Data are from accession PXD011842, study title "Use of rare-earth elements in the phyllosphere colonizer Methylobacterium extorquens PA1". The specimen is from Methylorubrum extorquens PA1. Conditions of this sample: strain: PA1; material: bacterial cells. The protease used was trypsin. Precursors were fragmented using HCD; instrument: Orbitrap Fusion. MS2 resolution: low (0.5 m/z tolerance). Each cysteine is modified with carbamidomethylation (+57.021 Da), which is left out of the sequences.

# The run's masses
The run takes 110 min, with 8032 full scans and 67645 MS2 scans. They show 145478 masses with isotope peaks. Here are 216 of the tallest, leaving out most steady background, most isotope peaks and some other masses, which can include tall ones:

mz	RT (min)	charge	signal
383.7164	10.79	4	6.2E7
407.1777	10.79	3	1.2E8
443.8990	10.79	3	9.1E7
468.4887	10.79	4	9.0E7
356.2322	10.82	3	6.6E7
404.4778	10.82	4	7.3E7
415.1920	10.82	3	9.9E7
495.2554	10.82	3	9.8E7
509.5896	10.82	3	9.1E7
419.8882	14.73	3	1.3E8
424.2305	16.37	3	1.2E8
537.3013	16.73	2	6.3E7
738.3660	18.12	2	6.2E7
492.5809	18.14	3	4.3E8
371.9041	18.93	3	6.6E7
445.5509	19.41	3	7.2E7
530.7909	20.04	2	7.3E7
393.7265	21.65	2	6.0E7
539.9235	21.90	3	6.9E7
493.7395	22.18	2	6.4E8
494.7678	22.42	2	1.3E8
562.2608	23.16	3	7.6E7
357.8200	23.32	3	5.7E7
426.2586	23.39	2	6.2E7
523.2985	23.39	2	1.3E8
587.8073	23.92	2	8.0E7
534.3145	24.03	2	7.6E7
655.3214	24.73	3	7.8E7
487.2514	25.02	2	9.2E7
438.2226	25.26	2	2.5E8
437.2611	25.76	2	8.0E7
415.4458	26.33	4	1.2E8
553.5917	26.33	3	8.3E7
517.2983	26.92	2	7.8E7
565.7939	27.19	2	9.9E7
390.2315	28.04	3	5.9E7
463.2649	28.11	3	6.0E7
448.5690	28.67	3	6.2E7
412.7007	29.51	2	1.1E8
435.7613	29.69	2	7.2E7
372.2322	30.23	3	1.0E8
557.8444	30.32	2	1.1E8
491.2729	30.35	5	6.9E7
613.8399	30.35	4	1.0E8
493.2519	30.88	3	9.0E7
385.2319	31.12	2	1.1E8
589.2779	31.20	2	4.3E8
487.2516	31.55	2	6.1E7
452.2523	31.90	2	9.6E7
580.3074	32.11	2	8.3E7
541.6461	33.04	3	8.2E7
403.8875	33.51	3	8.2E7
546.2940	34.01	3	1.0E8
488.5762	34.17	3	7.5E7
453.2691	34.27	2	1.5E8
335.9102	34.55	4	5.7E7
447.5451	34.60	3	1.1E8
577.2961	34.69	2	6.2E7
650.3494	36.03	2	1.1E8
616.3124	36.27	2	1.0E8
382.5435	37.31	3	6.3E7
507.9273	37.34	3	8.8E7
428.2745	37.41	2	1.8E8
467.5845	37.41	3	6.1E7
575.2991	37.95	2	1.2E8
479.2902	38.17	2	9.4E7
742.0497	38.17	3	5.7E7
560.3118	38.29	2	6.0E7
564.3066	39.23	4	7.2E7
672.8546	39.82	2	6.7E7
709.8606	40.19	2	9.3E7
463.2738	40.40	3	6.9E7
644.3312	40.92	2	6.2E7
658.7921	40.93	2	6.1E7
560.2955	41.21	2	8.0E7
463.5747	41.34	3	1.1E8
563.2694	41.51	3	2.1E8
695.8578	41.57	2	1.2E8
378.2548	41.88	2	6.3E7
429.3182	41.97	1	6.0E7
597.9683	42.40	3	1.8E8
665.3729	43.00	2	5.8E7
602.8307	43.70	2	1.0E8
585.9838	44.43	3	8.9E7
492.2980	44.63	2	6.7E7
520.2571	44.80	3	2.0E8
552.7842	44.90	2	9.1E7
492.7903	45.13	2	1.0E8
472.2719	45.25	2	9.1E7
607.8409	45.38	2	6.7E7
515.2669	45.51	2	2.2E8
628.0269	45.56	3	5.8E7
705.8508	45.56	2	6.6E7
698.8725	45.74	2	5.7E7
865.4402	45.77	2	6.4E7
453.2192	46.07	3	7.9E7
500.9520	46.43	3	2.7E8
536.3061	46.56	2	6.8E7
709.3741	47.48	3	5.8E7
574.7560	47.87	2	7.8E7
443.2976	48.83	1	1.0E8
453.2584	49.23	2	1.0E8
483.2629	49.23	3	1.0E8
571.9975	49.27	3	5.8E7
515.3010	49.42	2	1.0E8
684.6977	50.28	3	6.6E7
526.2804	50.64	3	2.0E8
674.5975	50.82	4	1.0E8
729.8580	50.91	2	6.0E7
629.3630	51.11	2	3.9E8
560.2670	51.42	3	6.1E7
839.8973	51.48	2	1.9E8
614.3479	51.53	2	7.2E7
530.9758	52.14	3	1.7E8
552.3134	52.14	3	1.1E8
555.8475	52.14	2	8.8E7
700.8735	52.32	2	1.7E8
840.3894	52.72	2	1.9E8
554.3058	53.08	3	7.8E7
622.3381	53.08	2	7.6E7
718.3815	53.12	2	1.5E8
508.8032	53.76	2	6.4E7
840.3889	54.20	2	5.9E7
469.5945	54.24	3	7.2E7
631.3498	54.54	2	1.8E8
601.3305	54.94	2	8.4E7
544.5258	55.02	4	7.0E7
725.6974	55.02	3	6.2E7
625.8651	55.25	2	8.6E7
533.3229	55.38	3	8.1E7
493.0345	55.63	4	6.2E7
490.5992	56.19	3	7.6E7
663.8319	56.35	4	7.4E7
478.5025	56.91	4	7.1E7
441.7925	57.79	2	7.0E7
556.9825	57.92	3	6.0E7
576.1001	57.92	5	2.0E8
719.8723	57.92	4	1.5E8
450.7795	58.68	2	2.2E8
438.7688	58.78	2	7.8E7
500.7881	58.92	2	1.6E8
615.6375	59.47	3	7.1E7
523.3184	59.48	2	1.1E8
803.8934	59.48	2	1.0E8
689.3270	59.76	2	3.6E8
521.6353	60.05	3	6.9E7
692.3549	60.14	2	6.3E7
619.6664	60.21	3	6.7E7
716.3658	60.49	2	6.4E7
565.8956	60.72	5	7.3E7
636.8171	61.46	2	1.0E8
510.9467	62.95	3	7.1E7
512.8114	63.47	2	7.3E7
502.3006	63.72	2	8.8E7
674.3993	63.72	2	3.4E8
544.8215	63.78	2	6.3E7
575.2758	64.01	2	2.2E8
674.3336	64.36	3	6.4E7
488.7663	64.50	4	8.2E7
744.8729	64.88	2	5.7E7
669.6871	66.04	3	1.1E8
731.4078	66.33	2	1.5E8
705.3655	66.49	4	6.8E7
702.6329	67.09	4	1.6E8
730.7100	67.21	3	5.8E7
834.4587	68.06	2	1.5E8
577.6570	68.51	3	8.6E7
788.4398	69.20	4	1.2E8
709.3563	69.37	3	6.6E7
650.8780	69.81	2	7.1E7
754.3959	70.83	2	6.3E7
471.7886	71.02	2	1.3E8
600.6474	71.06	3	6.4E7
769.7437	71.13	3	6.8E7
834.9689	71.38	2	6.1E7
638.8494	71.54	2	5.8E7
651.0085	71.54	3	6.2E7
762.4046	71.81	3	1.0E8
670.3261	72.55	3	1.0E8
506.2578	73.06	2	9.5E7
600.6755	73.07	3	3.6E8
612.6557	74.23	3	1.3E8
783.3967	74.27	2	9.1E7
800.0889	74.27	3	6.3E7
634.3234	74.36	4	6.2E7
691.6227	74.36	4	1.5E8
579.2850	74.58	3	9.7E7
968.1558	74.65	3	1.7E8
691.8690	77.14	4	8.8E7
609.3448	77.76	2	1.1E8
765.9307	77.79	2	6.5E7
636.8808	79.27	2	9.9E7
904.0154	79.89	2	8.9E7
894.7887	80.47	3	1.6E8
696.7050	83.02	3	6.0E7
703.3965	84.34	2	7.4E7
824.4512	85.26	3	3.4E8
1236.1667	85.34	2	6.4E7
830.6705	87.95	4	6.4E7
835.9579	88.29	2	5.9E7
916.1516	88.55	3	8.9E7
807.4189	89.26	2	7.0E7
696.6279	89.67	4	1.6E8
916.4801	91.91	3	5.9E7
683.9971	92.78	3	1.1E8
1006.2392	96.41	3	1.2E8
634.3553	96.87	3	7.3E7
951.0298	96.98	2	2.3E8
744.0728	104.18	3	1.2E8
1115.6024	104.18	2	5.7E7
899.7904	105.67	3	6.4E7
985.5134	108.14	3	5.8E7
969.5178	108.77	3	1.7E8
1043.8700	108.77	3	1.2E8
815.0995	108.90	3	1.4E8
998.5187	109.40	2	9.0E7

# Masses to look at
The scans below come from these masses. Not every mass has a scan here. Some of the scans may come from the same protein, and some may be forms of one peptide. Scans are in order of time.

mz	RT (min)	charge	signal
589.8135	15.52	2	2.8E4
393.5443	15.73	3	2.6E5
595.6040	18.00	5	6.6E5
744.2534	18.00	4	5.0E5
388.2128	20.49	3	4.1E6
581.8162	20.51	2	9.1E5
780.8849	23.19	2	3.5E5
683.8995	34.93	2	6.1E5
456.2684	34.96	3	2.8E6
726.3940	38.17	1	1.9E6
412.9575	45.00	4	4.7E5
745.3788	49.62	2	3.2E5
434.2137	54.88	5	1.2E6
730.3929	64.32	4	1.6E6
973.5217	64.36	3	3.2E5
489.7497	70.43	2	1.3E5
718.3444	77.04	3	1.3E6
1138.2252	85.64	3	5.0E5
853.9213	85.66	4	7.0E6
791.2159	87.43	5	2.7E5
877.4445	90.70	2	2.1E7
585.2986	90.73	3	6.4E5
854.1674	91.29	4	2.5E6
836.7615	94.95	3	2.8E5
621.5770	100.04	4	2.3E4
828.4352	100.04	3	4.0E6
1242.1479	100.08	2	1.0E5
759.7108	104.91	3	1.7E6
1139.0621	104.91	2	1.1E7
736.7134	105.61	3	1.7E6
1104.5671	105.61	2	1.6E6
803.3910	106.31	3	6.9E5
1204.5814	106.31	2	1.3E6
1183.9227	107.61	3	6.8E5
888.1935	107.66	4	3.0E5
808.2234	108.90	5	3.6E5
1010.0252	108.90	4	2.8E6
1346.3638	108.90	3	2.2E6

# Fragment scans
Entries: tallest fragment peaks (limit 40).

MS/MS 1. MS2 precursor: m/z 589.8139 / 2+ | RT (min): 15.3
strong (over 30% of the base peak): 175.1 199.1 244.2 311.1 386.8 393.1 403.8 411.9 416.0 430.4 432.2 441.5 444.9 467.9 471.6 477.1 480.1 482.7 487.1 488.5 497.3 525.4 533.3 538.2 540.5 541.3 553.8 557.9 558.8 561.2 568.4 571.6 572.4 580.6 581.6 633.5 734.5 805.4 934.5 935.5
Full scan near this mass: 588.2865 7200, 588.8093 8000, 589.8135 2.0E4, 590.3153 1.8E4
Interpreted peaks: 175.1 y1 | 633.5 y6 | 734.5 y7 | 533.3 y10^2 | 199.1 a2 | 805.4 y8 or b8 | 580.6 prec-H2O^2
Top candidate: LLM[Oxidation]ATGSDKAR, probability 0.98
From: RidA family protein (KEC54_22610, A0A2N9AL20, Methylorubrum extorquens)

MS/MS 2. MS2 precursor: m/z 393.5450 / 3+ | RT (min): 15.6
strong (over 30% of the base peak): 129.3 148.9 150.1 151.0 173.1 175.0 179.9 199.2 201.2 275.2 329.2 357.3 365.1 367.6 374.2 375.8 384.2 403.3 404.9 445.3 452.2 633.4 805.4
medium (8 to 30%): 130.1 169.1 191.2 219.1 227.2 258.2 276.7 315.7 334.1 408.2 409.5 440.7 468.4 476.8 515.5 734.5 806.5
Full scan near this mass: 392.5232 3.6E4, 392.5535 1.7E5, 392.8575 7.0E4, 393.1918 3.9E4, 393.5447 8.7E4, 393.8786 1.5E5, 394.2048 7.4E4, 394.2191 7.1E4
Interpreted peaks: 175.0 y1 | 633.4 y6 | 367.6 y7^2 | 476.8 y9^2 | 227.2 b2 | 445.3 b4 | 199.2 a2 | 374.2 b3 or y3 | 403.3 y8^2 or b8^2 | 805.4 y8 or b8
Top candidate: LLM[Oxidation]ATGSDKAR, probability 0.99
From: RidA family protein (KEC54_22610, A0A2N9AL20, Methylorubrum extorquens)

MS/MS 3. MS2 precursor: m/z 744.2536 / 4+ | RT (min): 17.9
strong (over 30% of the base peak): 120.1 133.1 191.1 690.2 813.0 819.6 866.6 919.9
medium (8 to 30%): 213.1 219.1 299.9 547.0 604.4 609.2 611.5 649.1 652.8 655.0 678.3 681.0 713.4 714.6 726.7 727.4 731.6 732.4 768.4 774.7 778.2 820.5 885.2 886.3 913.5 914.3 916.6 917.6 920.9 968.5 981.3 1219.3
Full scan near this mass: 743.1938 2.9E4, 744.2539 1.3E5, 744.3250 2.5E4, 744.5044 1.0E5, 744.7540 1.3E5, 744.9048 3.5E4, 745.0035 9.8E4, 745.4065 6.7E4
Interpreted peaks: 213.1 y2 | 885.2 y8 | 609.2 y11^2 | 713.4 y13^2 | 819.6 y15^2 | 916.6 y17^2 | 611.5 y17^3 | 981.3 y18^2 | 731.6 y20^3 | 813.0 y22^3 | 968.5 y25^3 | 219.1 b2 | 191.1 a2 | 120.1 Imm-F | 886.3 y8 isotope
Top candidate: AFCCDECAEGHPDHAGCDHAGCSCHG, probability 0.99
From: Metallothionein (BK022_24655, A0A1S1P269, Methylorubrum extorquens)

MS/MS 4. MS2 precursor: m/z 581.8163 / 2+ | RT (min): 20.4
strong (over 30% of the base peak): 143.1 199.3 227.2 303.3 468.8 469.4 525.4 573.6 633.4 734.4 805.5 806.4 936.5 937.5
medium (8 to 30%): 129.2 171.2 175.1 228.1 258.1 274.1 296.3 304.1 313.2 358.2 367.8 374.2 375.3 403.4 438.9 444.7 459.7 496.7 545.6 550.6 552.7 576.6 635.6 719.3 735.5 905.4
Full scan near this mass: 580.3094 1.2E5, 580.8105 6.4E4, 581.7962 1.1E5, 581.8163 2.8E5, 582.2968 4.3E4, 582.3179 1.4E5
Compared with scan 2, this peptide measures about 16.00 Da lighter. Shared peaks include scan 2's b2, y1, y6 and y7^2. Shifted by that mass, divided by the ion's charge: that scan's y9^2 to 468.8.
Interpreted peaks: 175.1 y1 | 374.2 y3 | 633.4 y6 | 734.4 y7 | 367.8 y7^2 | 805.5 y8 | 403.4 y8^2 | 936.5 y9 | 468.8 y9^2 | 525.4 y10^2 | 227.2 b2 | 358.2 b3 | 199.3 a2 | 735.5 y7 isotope | 806.4 y8 isotope
Top candidate: LLMATGSDKAR, probability 0.99
From: RidA family protein (KEC54_22610, A0A2N9AL20, Methylorubrum extorquens)

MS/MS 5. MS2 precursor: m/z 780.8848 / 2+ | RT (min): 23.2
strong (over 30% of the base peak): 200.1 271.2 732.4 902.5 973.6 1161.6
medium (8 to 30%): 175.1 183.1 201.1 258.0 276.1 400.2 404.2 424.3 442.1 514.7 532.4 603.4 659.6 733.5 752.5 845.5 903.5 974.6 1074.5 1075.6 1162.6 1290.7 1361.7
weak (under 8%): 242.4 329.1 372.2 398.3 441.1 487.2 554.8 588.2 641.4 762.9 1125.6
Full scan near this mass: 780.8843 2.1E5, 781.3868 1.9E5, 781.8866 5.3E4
Interpreted peaks: 175.1 y1 | 276.1 y2 | 404.2 y3 | 532.4 y4 | 603.4 y5 | 732.4 y6 | 845.5 y7 | 902.5 y8 | 973.6 y9 | 1074.5 y10 | 1161.6 y11 | 1290.7 y12 | 1361.7 y13 | 200.1 b2 | 271.2 b3 | 400.2 b4 | 487.2 b5 | 588.2 b6 | 183.1 b2-NH3 | 641.4 b7-H2O | 372.2 a4 | 733.5 y6 isotope | 903.5 y8 isotope | 974.6 y9 isotope | 1075.6 y10 isotope | 1162.6 y11 isotope
Top candidate: AQAESTAGIEAQQTR, probability 0.99
From: Uncharacterized protein (TK0001_3467, A0A2N9ARX1, Methylorubrum extorquens)

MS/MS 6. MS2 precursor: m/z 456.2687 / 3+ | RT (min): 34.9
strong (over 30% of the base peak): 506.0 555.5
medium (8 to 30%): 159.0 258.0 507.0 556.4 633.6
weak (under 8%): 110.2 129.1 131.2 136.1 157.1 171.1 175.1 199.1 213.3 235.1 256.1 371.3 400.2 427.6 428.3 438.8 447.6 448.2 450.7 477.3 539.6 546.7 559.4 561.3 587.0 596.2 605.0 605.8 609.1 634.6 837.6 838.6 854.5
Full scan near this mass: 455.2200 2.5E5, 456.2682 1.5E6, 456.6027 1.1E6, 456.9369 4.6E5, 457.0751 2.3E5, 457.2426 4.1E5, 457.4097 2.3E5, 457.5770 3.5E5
Interpreted peaks: 175.1 y1 | 400.2 y4 | 371.3 y7^2 | 854.5 y8 | 477.3 y9^2 | 506.0 y10^2 | 555.5 y11^2 | 605.0 y12^2 | 633.6 y13^2 | 159.0 b2 | 258.0 b3 | 561.3 b12^2 | 157.1 y1-H2O
Top candidate: TGVVGVLQGRPGAR, probability 0.99
From: Amidohydrolase (KEC54_24150, A0AAX3WFU3, Methylorubrum extorquens)

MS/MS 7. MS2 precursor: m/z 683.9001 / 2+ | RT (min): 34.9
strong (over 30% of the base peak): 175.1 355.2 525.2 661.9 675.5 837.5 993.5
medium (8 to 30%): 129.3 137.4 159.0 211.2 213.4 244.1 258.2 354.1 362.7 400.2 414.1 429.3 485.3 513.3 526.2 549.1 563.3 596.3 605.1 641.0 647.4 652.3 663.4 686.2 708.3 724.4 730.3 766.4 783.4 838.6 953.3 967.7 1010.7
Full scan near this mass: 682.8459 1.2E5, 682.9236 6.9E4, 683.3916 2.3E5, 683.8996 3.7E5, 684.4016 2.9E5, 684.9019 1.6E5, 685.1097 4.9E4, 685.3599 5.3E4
Same neutral mass as scan 6, in a different charge state and at about the same time. Shared peaks include scan 6's b2, b3, y1, y4 and y12^2.
Interpreted peaks: 175.1 y1 | 400.2 y4 | 1010.7 y10 | 605.1 y12^2 | 159.0 b2 | 258.2 b3 | 513.3 b6 | 967.7 b10 | 596.3 y6-NH3 | 724.4 y7-NH3 | 837.5 y8-NH3 | 993.5 y10-NH3 | 485.3 a6 | 838.6 y8-NH3 isotope
Top candidate: TGVVGVLQGRPGAR, probability 0.99
From: Amidohydrolase (KEC54_24150, A0AAX3WFU3, Methylorubrum extorquens)

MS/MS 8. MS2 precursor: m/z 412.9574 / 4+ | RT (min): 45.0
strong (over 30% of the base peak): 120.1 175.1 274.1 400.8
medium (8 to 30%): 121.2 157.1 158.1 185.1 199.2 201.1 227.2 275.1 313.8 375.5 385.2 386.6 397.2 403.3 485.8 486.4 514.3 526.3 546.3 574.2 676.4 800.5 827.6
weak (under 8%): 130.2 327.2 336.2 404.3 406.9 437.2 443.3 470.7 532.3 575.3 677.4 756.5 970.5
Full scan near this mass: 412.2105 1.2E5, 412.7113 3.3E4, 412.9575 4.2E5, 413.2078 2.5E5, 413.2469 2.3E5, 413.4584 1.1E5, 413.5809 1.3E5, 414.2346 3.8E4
Interpreted peaks: 175.1 y1 | 274.1 y2 | 403.3 y3 | 532.3 y4 | 437.2 b4 | 574.2 b5 | 336.2 b6^2 | 800.5 b7 | 400.8 b7^2 | 970.5 b9 | 485.8 b9^2 | 157.1 y1-H2O | 385.2 y3-H2O | 514.3 y4-H2O | 201.1 a2 | 546.3 a5 | 120.1 Imm-F | 404.3 y3 isotope | 575.3 b5 isotope
Top candidate: DLHAHPEIGFEEVR, probability 0.99
From: Amidohydrolase (KEC54_24150, A0AAX3WFU3, Methylorubrum extorquens)

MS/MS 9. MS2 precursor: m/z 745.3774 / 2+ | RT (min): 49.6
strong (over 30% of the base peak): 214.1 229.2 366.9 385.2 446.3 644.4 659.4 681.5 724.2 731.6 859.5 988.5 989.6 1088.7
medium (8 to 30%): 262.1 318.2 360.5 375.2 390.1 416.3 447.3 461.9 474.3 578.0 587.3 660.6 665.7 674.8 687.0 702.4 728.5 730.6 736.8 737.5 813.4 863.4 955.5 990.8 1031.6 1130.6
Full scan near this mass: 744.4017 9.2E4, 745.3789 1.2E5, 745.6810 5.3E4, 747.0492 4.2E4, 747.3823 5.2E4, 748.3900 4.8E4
Interpreted peaks: 262.1 y2 | 375.2 y3 | 446.3 y4 | 659.4 y6 | 730.6 y7 | 859.5 y8 | 988.5 y9 | 229.2 b2 | 385.2 b4-H2O | 813.4 b8-H2O | 474.3 a5
Top candidate: LDSSVEEANVALSR, probability 0.99
From: Uncharacterized protein (TK0001_3467, A0A2N9ARX1, Methylorubrum extorquens)

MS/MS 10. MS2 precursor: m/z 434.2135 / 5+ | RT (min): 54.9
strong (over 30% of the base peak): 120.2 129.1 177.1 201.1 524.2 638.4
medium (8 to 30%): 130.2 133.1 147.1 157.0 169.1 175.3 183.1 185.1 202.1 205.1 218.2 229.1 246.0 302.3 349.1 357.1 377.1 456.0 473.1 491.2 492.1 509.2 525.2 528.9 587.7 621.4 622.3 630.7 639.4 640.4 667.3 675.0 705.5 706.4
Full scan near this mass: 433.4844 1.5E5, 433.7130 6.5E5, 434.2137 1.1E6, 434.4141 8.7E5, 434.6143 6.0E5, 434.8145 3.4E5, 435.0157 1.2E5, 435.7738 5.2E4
Interpreted peaks: none
Top candidate: unassigned

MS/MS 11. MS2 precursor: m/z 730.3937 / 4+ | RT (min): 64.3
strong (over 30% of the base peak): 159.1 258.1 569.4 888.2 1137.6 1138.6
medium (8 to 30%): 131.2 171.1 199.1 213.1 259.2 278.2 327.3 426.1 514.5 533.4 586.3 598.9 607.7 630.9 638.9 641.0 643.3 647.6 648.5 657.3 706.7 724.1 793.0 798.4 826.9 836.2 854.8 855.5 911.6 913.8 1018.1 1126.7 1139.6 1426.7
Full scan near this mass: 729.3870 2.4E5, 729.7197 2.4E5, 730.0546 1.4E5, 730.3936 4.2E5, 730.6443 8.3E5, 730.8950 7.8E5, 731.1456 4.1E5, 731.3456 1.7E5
Interpreted peaks: 533.4 y5 | 911.6 y9 | 1137.6 y11 | 569.4 y11^2 | 913.8 y18^2 | 793.0 y23^3 | 888.2 y26^3 | 159.1 b2 | 258.1 b3 | 426.1 b5-H2O | 131.2 a2 | 854.8 y25^3 or y8 | 1138.6 y11 isotope
Top candidate: SAVVSVTQIHAGAAYNVIPEGAHLTGTVR, probability 0.90
From: Amidohydrolase (KEC54_24150, A0AAX3WFU3, Methylorubrum extorquens)

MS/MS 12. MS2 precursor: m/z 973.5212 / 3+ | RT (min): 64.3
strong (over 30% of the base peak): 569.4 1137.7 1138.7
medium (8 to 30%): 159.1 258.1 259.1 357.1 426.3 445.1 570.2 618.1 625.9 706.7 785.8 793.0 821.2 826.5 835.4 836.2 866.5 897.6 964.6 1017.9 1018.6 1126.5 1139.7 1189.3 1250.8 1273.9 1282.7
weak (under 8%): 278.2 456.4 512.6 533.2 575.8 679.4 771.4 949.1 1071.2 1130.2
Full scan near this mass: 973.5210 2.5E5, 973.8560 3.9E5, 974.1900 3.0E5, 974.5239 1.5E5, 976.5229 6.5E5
Same neutral mass as scan 11, in a different charge state and at about the same time. Shared peaks include that scan's b2, b3, y5, y11, y11^2 and y23^3.
Interpreted peaks: 533.2 y5 | 456.4 y9^2 | 1137.7 y11 | 569.4 y11^2 | 1250.8 y12 | 625.9 y12^2 | 949.1 y19^2 | 1017.9 y20^2 | 793.0 y23^3 | 159.1 b2 | 258.1 b3 | 357.1 b4 | 575.8 b12^2 | 785.8 b16^2 | 835.4 b17^2 | 426.3 b5-H2O | 1138.7 y11 isotope
Top candidate: SAVVSVTQIHAGAAYNVIPEGAHLTGTVR, probability 0.90
From: Amidohydrolase (KEC54_24150, A0AAX3WFU3, Methylorubrum extorquens)

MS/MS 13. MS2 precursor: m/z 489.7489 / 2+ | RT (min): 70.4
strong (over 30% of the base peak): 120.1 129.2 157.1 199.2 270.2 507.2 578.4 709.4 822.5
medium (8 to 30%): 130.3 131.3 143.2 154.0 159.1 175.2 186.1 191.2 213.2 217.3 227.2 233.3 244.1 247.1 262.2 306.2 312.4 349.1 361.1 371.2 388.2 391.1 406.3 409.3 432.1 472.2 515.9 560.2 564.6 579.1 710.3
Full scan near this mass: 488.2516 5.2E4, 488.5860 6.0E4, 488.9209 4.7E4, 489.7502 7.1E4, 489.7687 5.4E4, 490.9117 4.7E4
Interpreted peaks: 262.2 y2 | 349.1 y3 | 406.3 y4 | 507.2 y5 | 578.4 y6 | 709.4 y7 | 822.5 y8 | 157.1 b1 | 270.2 b2 | 472.2 b4 | 244.1 y2-H2O | 388.2 y4-H2O | 129.2 a1 | 710.3 y7 isotope
Top candidate: [Carbamyl]-LLMATGSDK, probability 0.90
From: RidA family protein (KEC54_22610, A0A2N9AL20, Methylorubrum extorquens)

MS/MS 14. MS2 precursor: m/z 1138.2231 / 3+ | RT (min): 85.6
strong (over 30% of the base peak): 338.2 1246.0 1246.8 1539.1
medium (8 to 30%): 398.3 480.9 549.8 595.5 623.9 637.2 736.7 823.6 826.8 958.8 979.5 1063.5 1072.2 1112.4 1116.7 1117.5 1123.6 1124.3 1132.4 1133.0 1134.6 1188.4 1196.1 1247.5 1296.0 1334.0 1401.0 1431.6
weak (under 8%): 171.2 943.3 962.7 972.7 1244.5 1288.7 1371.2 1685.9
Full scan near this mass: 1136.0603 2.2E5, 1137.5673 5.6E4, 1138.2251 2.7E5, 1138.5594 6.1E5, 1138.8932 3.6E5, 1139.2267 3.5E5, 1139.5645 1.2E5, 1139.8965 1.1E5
Interpreted peaks: 338.2 y2 | 979.5 y7 | 1431.6 y10 | 1296.0 y22^2 | 1401.0 y24^2 | 823.6 b8 | 1288.7 b13 | 962.7 y7-NH3 | 595.5 b6-H2O | 1334.0 b25-H2O^2 | 171.2 a2 | 1116.7 y8 or b11 | 1246.0 y21^2 or y9 | 1132.4 prec-H2O^3
Top candidate: TPNGENPLVHGATPILGVDVWEHSYYIDYR, probability 0.90
From: Superoxide dismutase (sodB, A0A1S1P2J3, Methylorubrum extorquens)

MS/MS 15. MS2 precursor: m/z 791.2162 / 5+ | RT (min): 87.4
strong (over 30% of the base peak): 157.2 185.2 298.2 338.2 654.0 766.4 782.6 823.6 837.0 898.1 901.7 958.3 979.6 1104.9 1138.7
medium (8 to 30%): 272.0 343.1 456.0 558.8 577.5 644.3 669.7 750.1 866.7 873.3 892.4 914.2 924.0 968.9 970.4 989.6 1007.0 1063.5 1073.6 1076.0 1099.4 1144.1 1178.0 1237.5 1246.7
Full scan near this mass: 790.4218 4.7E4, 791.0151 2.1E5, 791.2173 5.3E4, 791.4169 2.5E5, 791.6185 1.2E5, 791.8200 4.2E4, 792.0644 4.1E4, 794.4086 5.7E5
Interpreted peaks: 338.2 y2 | 892.4 y6 | 979.6 y7 | 558.8 y8^2 | 958.3 y15^2 | 1063.5 y17^2 | 1178.0 y20^2 | 185.2 b2 | 298.2 b3 | 914.2 b18^2 | 1076.0 b21^2 | 157.2 a2 or y1-H2O | 823.6 y12^2 or a8
Top candidate: LAILKTPNGENPLVHGATPILGVDVWEHSYYIDYR selected as M+1, probability 0.85
From: Superoxide dismutase (sodB, A0A1S1P2J3, Methylorubrum extorquens)

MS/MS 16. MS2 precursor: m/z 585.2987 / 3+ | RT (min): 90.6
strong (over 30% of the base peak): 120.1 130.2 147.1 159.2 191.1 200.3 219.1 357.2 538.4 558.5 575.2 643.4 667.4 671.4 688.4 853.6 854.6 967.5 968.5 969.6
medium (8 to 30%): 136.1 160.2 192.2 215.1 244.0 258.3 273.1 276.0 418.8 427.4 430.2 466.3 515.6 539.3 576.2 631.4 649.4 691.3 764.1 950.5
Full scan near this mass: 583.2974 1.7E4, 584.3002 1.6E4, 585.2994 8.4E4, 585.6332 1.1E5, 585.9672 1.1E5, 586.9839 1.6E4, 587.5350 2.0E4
Interpreted peaks: 147.1 y1 | 538.4 y4 | 667.4 y5 | 853.6 y6 | 427.4 y6^2 | 967.5 y7 | 219.1 b2 | 575.2 b5 | 688.4 b6 | 130.2 y1-NH3 | 258.3 y2-H2O | 649.4 y5-H2O | 950.5 y7-NH3 | 671.4 b6-NH3 | 191.1 a2 | 120.1 Imm-F | 136.1 Imm-Y | 159.2 Imm-W | 539.3 y4 isotope | 854.6 y6 isotope
Top candidate: AFIENLVNWEYVEK, probability 0.99
From: Superoxide dismutase (sodB, A0A1S1P2J3, Methylorubrum extorquens)

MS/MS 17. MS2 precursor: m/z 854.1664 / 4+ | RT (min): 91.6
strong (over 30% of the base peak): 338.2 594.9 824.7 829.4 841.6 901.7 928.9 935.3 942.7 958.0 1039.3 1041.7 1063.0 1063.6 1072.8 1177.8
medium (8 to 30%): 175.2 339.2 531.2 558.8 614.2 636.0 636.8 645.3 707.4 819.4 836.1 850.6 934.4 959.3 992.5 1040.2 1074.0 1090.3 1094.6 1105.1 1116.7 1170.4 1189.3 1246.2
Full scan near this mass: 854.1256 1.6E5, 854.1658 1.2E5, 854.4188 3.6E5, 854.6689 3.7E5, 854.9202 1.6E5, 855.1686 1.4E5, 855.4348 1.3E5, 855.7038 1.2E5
Interpreted peaks: 175.2 y1 | 338.2 y2 | 1116.7 y8 | 558.8 y8^2 | 901.7 y14^2 | 958.0 y15^2 | 1063.0 y17^2 | 1177.8 y20^2 | 1246.2 y21^2 | 1072.8 y28^3 | 614.2 b6 | 824.7 b8 | 531.2 b10^2 | 594.9 b12^2 | 645.3 b13^2 | 942.7 b19^2 | 992.5 b20^2 | 841.6 b24^3 | 934.4 y24^3 or b19-NH3^2
Top candidate: TPN[Deamidated]GENPLVHGATPILGVDVWEHSYYIDYR, probability 0.80; alternatively TPNGEN[Deamidated]PLVHGATPILGVDVWEHSYYIDYR, probability 0.20
These differ only in where the modification sits.
From: Superoxide dismutase (sodB, A0A1S1P2J3, Methylorubrum extorquens)

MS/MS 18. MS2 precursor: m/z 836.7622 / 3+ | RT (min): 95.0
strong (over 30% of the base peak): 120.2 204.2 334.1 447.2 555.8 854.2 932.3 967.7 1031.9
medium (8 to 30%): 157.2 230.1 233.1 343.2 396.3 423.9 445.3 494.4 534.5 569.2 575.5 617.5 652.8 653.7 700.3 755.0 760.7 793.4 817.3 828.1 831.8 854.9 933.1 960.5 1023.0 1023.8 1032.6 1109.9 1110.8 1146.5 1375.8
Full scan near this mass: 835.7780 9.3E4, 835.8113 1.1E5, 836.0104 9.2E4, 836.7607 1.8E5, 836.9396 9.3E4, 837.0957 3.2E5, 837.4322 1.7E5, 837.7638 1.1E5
Interpreted peaks: 204.2 y2 | 617.5 y6 | 854.2 y16^2 | 932.3 y18^2 | 967.7 y19^2 | 334.1 b3 | 575.5 b5 | 447.2 y4 or b4 | 494.4 y9^2 or b10^2 | 1031.9 y20^2 or b20^2 | 120.2 Imm-F
Top candidate: ADFIQAGVGQFGSGWAWLAVKDGK, probability 0.90
From: Superoxide dismutase (sodB, A0A1S1P2J3, Methylorubrum extorquens)

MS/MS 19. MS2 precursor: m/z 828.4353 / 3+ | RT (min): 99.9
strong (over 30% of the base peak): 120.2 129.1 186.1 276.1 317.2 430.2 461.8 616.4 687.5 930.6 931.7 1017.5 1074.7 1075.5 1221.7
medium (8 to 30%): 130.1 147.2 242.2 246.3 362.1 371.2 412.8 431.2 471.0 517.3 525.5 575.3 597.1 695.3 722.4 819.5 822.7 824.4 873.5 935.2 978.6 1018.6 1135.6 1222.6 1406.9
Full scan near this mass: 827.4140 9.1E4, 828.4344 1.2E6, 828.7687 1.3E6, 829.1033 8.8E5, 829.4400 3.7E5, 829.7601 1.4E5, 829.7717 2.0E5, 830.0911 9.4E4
Interpreted peaks: 147.2 y1 | 246.3 y2 | 317.2 y3 | 430.2 y4 | 616.4 y5 | 687.5 y6 | 873.5 y7 | 930.6 y8 | 1017.5 y9 | 1074.7 y10 | 1221.7 y11 | 1406.9 y13 | 276.1 b2 | 722.4 b6 | 362.1 b6^2 | 978.6 b9 | 129.1 y1-H2O | 695.3 y13-NH3^2 or y13-H2O^2 | 822.7 prec-H2O^3 | 120.2 Imm-F | 931.7 y8 isotope | 1018.6 y9 isotope | 1222.6 y11 isotope
Top candidate: FKADFIQAGVGQFGSGWAWLAVK, probability 0.99
From: Superoxide dismutase (sodB, A0A1S1P2J3, Methylorubrum extorquens)

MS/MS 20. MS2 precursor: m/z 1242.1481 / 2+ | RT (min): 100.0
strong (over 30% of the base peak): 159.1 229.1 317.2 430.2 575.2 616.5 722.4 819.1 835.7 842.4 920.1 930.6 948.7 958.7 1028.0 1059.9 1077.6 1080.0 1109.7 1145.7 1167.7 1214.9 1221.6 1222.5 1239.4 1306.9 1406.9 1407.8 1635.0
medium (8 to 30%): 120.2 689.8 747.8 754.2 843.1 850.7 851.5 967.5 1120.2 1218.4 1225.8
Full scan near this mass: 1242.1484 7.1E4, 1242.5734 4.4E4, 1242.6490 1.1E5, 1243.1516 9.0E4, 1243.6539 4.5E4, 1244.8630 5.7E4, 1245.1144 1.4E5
Same neutral mass as scan 19, at another charge and at about the same time. Recurring here: scan 19's b6, y3, y4, y5, y8, y11 and y13.
Interpreted peaks: 317.2 y3 | 430.2 y4 | 616.5 y5 | 930.6 y8 | 1221.6 y11 | 1406.9 y13 | 722.4 b6 | 1077.6 b10 | 159.1 Imm-W
Top candidate: FKADFIQAGVGQFGSGWAWLAVK, probability 0.90
From: Superoxide dismutase (sodB, A0A1S1P2J3, Methylorubrum extorquens)

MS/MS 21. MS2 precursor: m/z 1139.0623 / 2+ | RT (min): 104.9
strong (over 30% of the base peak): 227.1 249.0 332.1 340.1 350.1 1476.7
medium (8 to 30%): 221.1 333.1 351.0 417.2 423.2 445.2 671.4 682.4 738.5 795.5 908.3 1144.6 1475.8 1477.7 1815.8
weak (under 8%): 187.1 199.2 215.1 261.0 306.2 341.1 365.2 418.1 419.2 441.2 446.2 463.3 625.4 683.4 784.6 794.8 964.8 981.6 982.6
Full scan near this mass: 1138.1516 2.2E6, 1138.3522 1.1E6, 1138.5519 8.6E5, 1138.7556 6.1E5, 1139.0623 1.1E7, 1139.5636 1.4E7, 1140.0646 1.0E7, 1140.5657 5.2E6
Interpreted peaks: 365.2 y3 | 625.4 y5 | 682.4 y6 | 795.5 y7 | 981.6 y9 | 1144.6 y10 | 1475.8 y13 | 738.5 y13^2 | 794.8 y14^2 | 908.3 y16^2 | 964.8 y17^2 | 249.0 b2 | 350.1 b3 | 463.3 b4 | 332.1 b3-H2O | 445.2 b4-H2O | 671.4 b6-H2O | 784.6 b7-H2O | 221.1 a2 | 351.0 b3 isotope | 446.2 b4-H2O isotope | 683.4 y6 isotope
Top candidate: TFTLPELPYAYDALGPYMSK, probability 0.99
From: Superoxide dismutase (sodB, A0A1S1P2J3, Methylorubrum extorquens)

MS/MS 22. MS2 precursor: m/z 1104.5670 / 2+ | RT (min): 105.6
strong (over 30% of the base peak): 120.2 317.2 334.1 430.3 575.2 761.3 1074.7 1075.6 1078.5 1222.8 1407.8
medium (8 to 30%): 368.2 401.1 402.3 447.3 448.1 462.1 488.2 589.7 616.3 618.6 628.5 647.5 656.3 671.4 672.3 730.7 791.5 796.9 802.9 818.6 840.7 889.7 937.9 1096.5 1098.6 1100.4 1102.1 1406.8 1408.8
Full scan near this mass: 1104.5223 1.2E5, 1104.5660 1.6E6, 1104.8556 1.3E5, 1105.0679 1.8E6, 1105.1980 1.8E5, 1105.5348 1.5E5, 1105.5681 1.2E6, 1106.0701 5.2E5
Compared with scan 20, this peptide measures about 275.16 Da lighter. Shared peaks include scan 20's y3, y4, y5 and y13. Moved by the same mass: that scan's b6 to 447.3 (b4 here).
Interpreted peaks: 317.2 y3 | 430.3 y4 | 616.3 y5 | 1074.7 y10 | 1406.8 y13 | 937.9 y18^2 | 334.1 b3 | 447.3 b4 | 575.2 b5 | 628.5 b6-H2O | 1096.5 prec-NH3^2 | 120.2 Imm-F
Top candidate: ADFIQAGVGQFGSGWAWLAVK, probability 0.90
From: Superoxide dismutase (sodB, A0A1S1P2J3, Methylorubrum extorquens)

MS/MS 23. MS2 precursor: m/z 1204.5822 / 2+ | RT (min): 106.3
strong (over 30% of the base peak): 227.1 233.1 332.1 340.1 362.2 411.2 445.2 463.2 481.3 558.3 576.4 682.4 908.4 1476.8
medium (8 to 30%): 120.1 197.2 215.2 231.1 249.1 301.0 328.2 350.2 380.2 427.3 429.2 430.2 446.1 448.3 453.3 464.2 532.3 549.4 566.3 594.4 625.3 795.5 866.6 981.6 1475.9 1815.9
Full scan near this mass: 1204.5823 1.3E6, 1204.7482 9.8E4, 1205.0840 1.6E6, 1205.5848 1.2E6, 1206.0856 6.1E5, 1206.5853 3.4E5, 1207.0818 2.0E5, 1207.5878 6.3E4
Relative to scan 21, the neutral mass is about 131.04 Da heavier. Shared peaks include that scan's y5, y6, y7, y9, y13 and y16^2. Shifted by that mass: scan 21's b2 to 380.2 (b3 here), b3 to 481.3 (b4 here), b4 to 594.4 (b5 here).
Interpreted peaks: 625.3 y5 | 682.4 y6 | 795.5 y7 | 866.6 y8 | 981.6 y9 | 1475.9 y13 | 908.4 y16^2 | 233.1 b2 | 380.2 b3 | 481.3 b4 | 594.4 b5 | 215.2 b2-H2O | 362.2 b3-H2O | 463.2 b4-H2O | 576.4 b5-H2O | 453.3 a4 | 566.3 a5 | 120.1 Imm-F | 464.2 b4-H2O isotope
Top candidate: MTFTLPELPYAYDALGPYMSK, probability 0.99
From: Superoxide dismutase (sodB, A0A1S1P2J3, Methylorubrum extorquens)

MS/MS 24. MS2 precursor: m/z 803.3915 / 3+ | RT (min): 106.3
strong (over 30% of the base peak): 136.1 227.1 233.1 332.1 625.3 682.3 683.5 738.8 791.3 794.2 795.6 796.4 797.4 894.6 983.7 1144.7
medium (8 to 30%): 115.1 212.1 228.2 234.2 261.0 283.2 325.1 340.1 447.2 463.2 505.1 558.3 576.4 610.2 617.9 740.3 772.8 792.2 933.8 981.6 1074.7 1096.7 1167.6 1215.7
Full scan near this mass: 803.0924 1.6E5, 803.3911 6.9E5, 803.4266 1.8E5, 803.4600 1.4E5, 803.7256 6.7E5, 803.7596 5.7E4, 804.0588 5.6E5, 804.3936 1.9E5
The same neutral mass as scan 23, at another charge and at about the same time. Shared peaks include that scan's b2, y5, y6, y7 and y9.
Interpreted peaks: 625.3 y5 | 682.3 y6 | 795.6 y7 | 981.6 y9 | 1144.7 y10 | 1215.7 y11 | 738.8 y13^2 | 233.1 b2 | 933.8 b8 | 463.2 b4-H2O | 576.4 b5-H2O | 136.1 Imm-Y | 683.5 y6 isotope
Top candidate: MTFTLPELPYAYDALGPYMSK, probability 0.90
From: Superoxide dismutase (sodB, A0A1S1P2J3, Methylorubrum extorquens)

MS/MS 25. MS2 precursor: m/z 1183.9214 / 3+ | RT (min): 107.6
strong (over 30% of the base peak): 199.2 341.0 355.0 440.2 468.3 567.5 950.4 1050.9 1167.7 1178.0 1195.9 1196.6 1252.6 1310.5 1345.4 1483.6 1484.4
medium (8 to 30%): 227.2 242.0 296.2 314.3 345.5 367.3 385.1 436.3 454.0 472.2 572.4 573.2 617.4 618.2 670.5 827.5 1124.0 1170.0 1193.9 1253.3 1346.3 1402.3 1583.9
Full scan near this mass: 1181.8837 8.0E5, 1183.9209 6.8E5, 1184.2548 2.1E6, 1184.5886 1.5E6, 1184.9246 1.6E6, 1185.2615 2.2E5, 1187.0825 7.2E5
Interpreted peaks: 440.2 y4 | 827.5 y15^2 | 950.4 y17^2 | 1124.0 y20^2 | 1195.9 y22^2 | 1252.6 y23^2 | 1345.4 y25^2 | 1483.6 y27^2 | 227.2 b2 | 314.3 b3 | 385.1 b4 | 296.2 b3-H2O | 367.3 b4-H2O | 468.3 b5-H2O | 199.2 a2 | 1178.0 prec-H2O^3
Top candidate: ILSATVYLADIGSFAEMNAAWDAWVDKGNPPAR, probability 0.90
From: RidA family protein (KEC54_22610, A0A2N9AL20, Methylorubrum extorquens)

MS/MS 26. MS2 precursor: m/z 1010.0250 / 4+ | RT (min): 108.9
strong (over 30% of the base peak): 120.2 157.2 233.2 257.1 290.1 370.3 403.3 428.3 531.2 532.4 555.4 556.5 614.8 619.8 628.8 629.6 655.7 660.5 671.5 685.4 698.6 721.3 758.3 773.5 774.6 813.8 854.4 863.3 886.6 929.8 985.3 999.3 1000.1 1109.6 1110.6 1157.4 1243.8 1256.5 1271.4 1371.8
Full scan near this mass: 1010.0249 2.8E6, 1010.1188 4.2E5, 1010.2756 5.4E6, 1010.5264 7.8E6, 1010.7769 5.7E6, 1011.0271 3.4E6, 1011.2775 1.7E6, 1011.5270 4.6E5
Interpreted peaks: 290.1 y2 | 403.3 y3 | 531.2 y4 | 660.5 y5 | 773.5 y6 | 886.6 y7 | 1243.8 y10 | 1371.8 y11 | 929.8 y17^2 | 1157.4 y22^2 | 1109.6 b11 | 555.4 b11^2 | 1256.5 b12 | 628.8 b12^2 | 685.4 b13^2 | 813.8 b16^2 | 863.3 b17^2 | 157.2 y1-H2O | 120.2 Imm-F | 532.4 y4 isotope | 1110.6 b11 isotope
Top candidate: MSQAVAHGDLVFLAGQVAADVVGTGVTAQTQQILEQIDR, probability 0.90
From: RidA family protein (KEC54_22610, A0A2N9AL20, Methylorubrum extorquens)

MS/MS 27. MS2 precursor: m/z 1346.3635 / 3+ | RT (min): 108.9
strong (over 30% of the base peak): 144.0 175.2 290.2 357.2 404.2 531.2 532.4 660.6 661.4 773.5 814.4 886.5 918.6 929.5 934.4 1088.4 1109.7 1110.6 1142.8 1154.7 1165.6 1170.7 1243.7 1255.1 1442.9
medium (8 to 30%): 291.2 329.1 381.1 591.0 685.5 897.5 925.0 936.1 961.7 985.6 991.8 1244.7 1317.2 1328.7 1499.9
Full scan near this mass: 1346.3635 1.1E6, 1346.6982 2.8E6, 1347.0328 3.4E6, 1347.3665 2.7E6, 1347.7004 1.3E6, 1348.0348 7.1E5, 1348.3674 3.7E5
The same neutral mass as scan 26, in a different charge state and at about the same time. The peaks in common include scan 26's b13^2, y2, y4, y5, y6, y7, y10 and y17^2.
Interpreted peaks: 175.2 y1 | 290.2 y2 | 531.2 y4 | 660.6 y5 | 773.5 y6 | 886.5 y7 | 1142.8 y9 | 1243.7 y10 | 1442.9 y12 | 929.5 y17^2 | 897.5 b9 | 1109.7 b11 | 685.5 b13^2 | 934.4 b19^2 | 991.8 b20^2 | 329.1 b3-H2O | 925.0 b19-H2O^2 | 532.4 y4 isotope | 1110.6 b11 isotope | 1244.7 y10 isotope
Top candidate: MSQAVAHGDLVFLAGQVAADVVGTGVTAQTQQILEQIDR, probability 0.90
From: RidA family protein (KEC54_22610, A0A2N9AL20, Methylorubrum extorquens)

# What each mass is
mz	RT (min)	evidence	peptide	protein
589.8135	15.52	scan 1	LLM[Oxidation]ATGSDKAR	RidA family protein (A0A2N9AL20)
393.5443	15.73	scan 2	LLM[Oxidation]ATGSDKAR	RidA family protein (A0A2N9AL20)
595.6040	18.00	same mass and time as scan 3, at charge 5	AFCCDECAEGHPDHAGCDHAGCSCHG	Metallothionein (A0A1S1P269)
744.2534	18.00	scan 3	AFCCDECAEGHPDHAGCDHAGCSCHG	Metallothionein (A0A1S1P269)
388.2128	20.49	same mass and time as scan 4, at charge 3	LLMATGSDKAR	RidA family protein (A0A2N9AL20)
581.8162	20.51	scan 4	LLMATGSDKAR	RidA family protein (A0A2N9AL20)
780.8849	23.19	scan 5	AQAESTAGIEAQQTR	Uncharacterized protein (A0A2N9ARX1)
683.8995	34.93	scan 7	TGVVGVLQGRPGAR	Amidohydrolase (A0AAX3WFU3)
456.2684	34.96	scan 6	TGVVGVLQGRPGAR	Amidohydrolase (A0AAX3WFU3)
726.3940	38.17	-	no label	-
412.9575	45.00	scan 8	DLHAHPEIGFEEVR	Amidohydrolase (A0AAX3WFU3)
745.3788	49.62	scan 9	LDSSVEEANVALSR	Uncharacterized protein (A0A2N9ARX1)
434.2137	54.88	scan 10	no label	-
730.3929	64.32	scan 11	SAVVSVTQIHAGAAYNVIPEGAHLTGTVR	Amidohydrolase (A0AAX3WFU3)
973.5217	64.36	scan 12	SAVVSVTQIHAGAAYNVIPEGAHLTGTVR	Amidohydrolase (A0AAX3WFU3)
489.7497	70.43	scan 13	[Carbamyl]-LLMATGSDK	RidA family protein (A0A2N9AL20)
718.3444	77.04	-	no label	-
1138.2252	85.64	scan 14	TPNGENPLVHGATPILGVDVWEHSYYIDYR	sodB
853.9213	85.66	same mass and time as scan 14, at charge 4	TPNGENPLVHGATPILGVDVWEHSYYIDYR	sodB
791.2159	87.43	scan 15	LAILKTPNGENPLVHGATPILGVDVWEHSYYIDYR selected as M+1	sodB
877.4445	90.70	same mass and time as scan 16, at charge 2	AFIENLVNWEYVEK	sodB
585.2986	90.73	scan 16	AFIENLVNWEYVEK	sodB
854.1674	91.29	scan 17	TPN[Deamidated]GENPLVHGATPILGVDVWEHSYYIDYR (site uncertain)	sodB
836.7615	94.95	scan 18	ADFIQAGVGQFGSGWAWLAVKDGK	sodB
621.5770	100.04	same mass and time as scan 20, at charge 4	FKADFIQAGVGQFGSGWAWLAVK	sodB
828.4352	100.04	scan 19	FKADFIQAGVGQFGSGWAWLAVK	sodB
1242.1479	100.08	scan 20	FKADFIQAGVGQFGSGWAWLAVK	sodB
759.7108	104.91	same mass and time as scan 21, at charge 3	TFTLPELPYAYDALGPYMSK	sodB
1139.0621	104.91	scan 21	TFTLPELPYAYDALGPYMSK	sodB
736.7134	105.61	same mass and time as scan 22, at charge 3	ADFIQAGVGQFGSGWAWLAVK	sodB
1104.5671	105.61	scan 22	ADFIQAGVGQFGSGWAWLAVK	sodB
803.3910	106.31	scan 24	MTFTLPELPYAYDALGPYMSK	sodB
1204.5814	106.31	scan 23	MTFTLPELPYAYDALGPYMSK	sodB
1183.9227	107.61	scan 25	ILSATVYLADIGSFAEMNAAWDAWVDKGNPPAR	RidA family protein (A0A2N9AL20)
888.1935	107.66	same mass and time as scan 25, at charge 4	ILSATVYLADIGSFAEMNAAWDAWVDKGNPPAR	RidA family protein (A0A2N9AL20)
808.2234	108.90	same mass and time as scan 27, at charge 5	MSQAVAHGDLVFLAGQVAADVVGTGVTAQTQQILEQIDR	RidA family protein (A0A2N9AL20)
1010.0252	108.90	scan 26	MSQAVAHGDLVFLAGQVAADVVGTGVTAQTQQILEQIDR	RidA family protein (A0A2N9AL20)
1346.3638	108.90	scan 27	MSQAVAHGDLVFLAGQVAADVVGTGVTAQTQQILEQIDR	RidA family protein (A0A2N9AL20)

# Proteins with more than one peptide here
- Scans 1, 2, 4, 13, 25, 26 and 27: 4 peptides of RidA family protein (KEC54_22610, A0A2N9AL20, Methylorubrum extorquens). These scans cover residues 12-94 of its 119 residues.
- Scans 5 and 9: 2 peptides of Uncharacterized protein (TK0001_3467, A0A2N9ARX1, Methylorubrum extorquens). These scans cover residues 73-101 of its 293 residues.
- Scans 6, 7, 8, 11 and 12: 3 peptides of Amidohydrolase (KEC54_24150, A0AAX3WFU3, Methylorubrum extorquens). These scans cover residues 20-33, 56-69 and 230-258 of its 385 residues.
- Scans 14, 15, 16, 17, 18, 19, 20, 21, 22, 23 and 24: 8 peptides of Superoxide dismutase (sodB, A0A1S1P2J3, Methylorubrum extorquens). These scans cover residues 1-21, 110-170 and 179-192 of its 199 residues.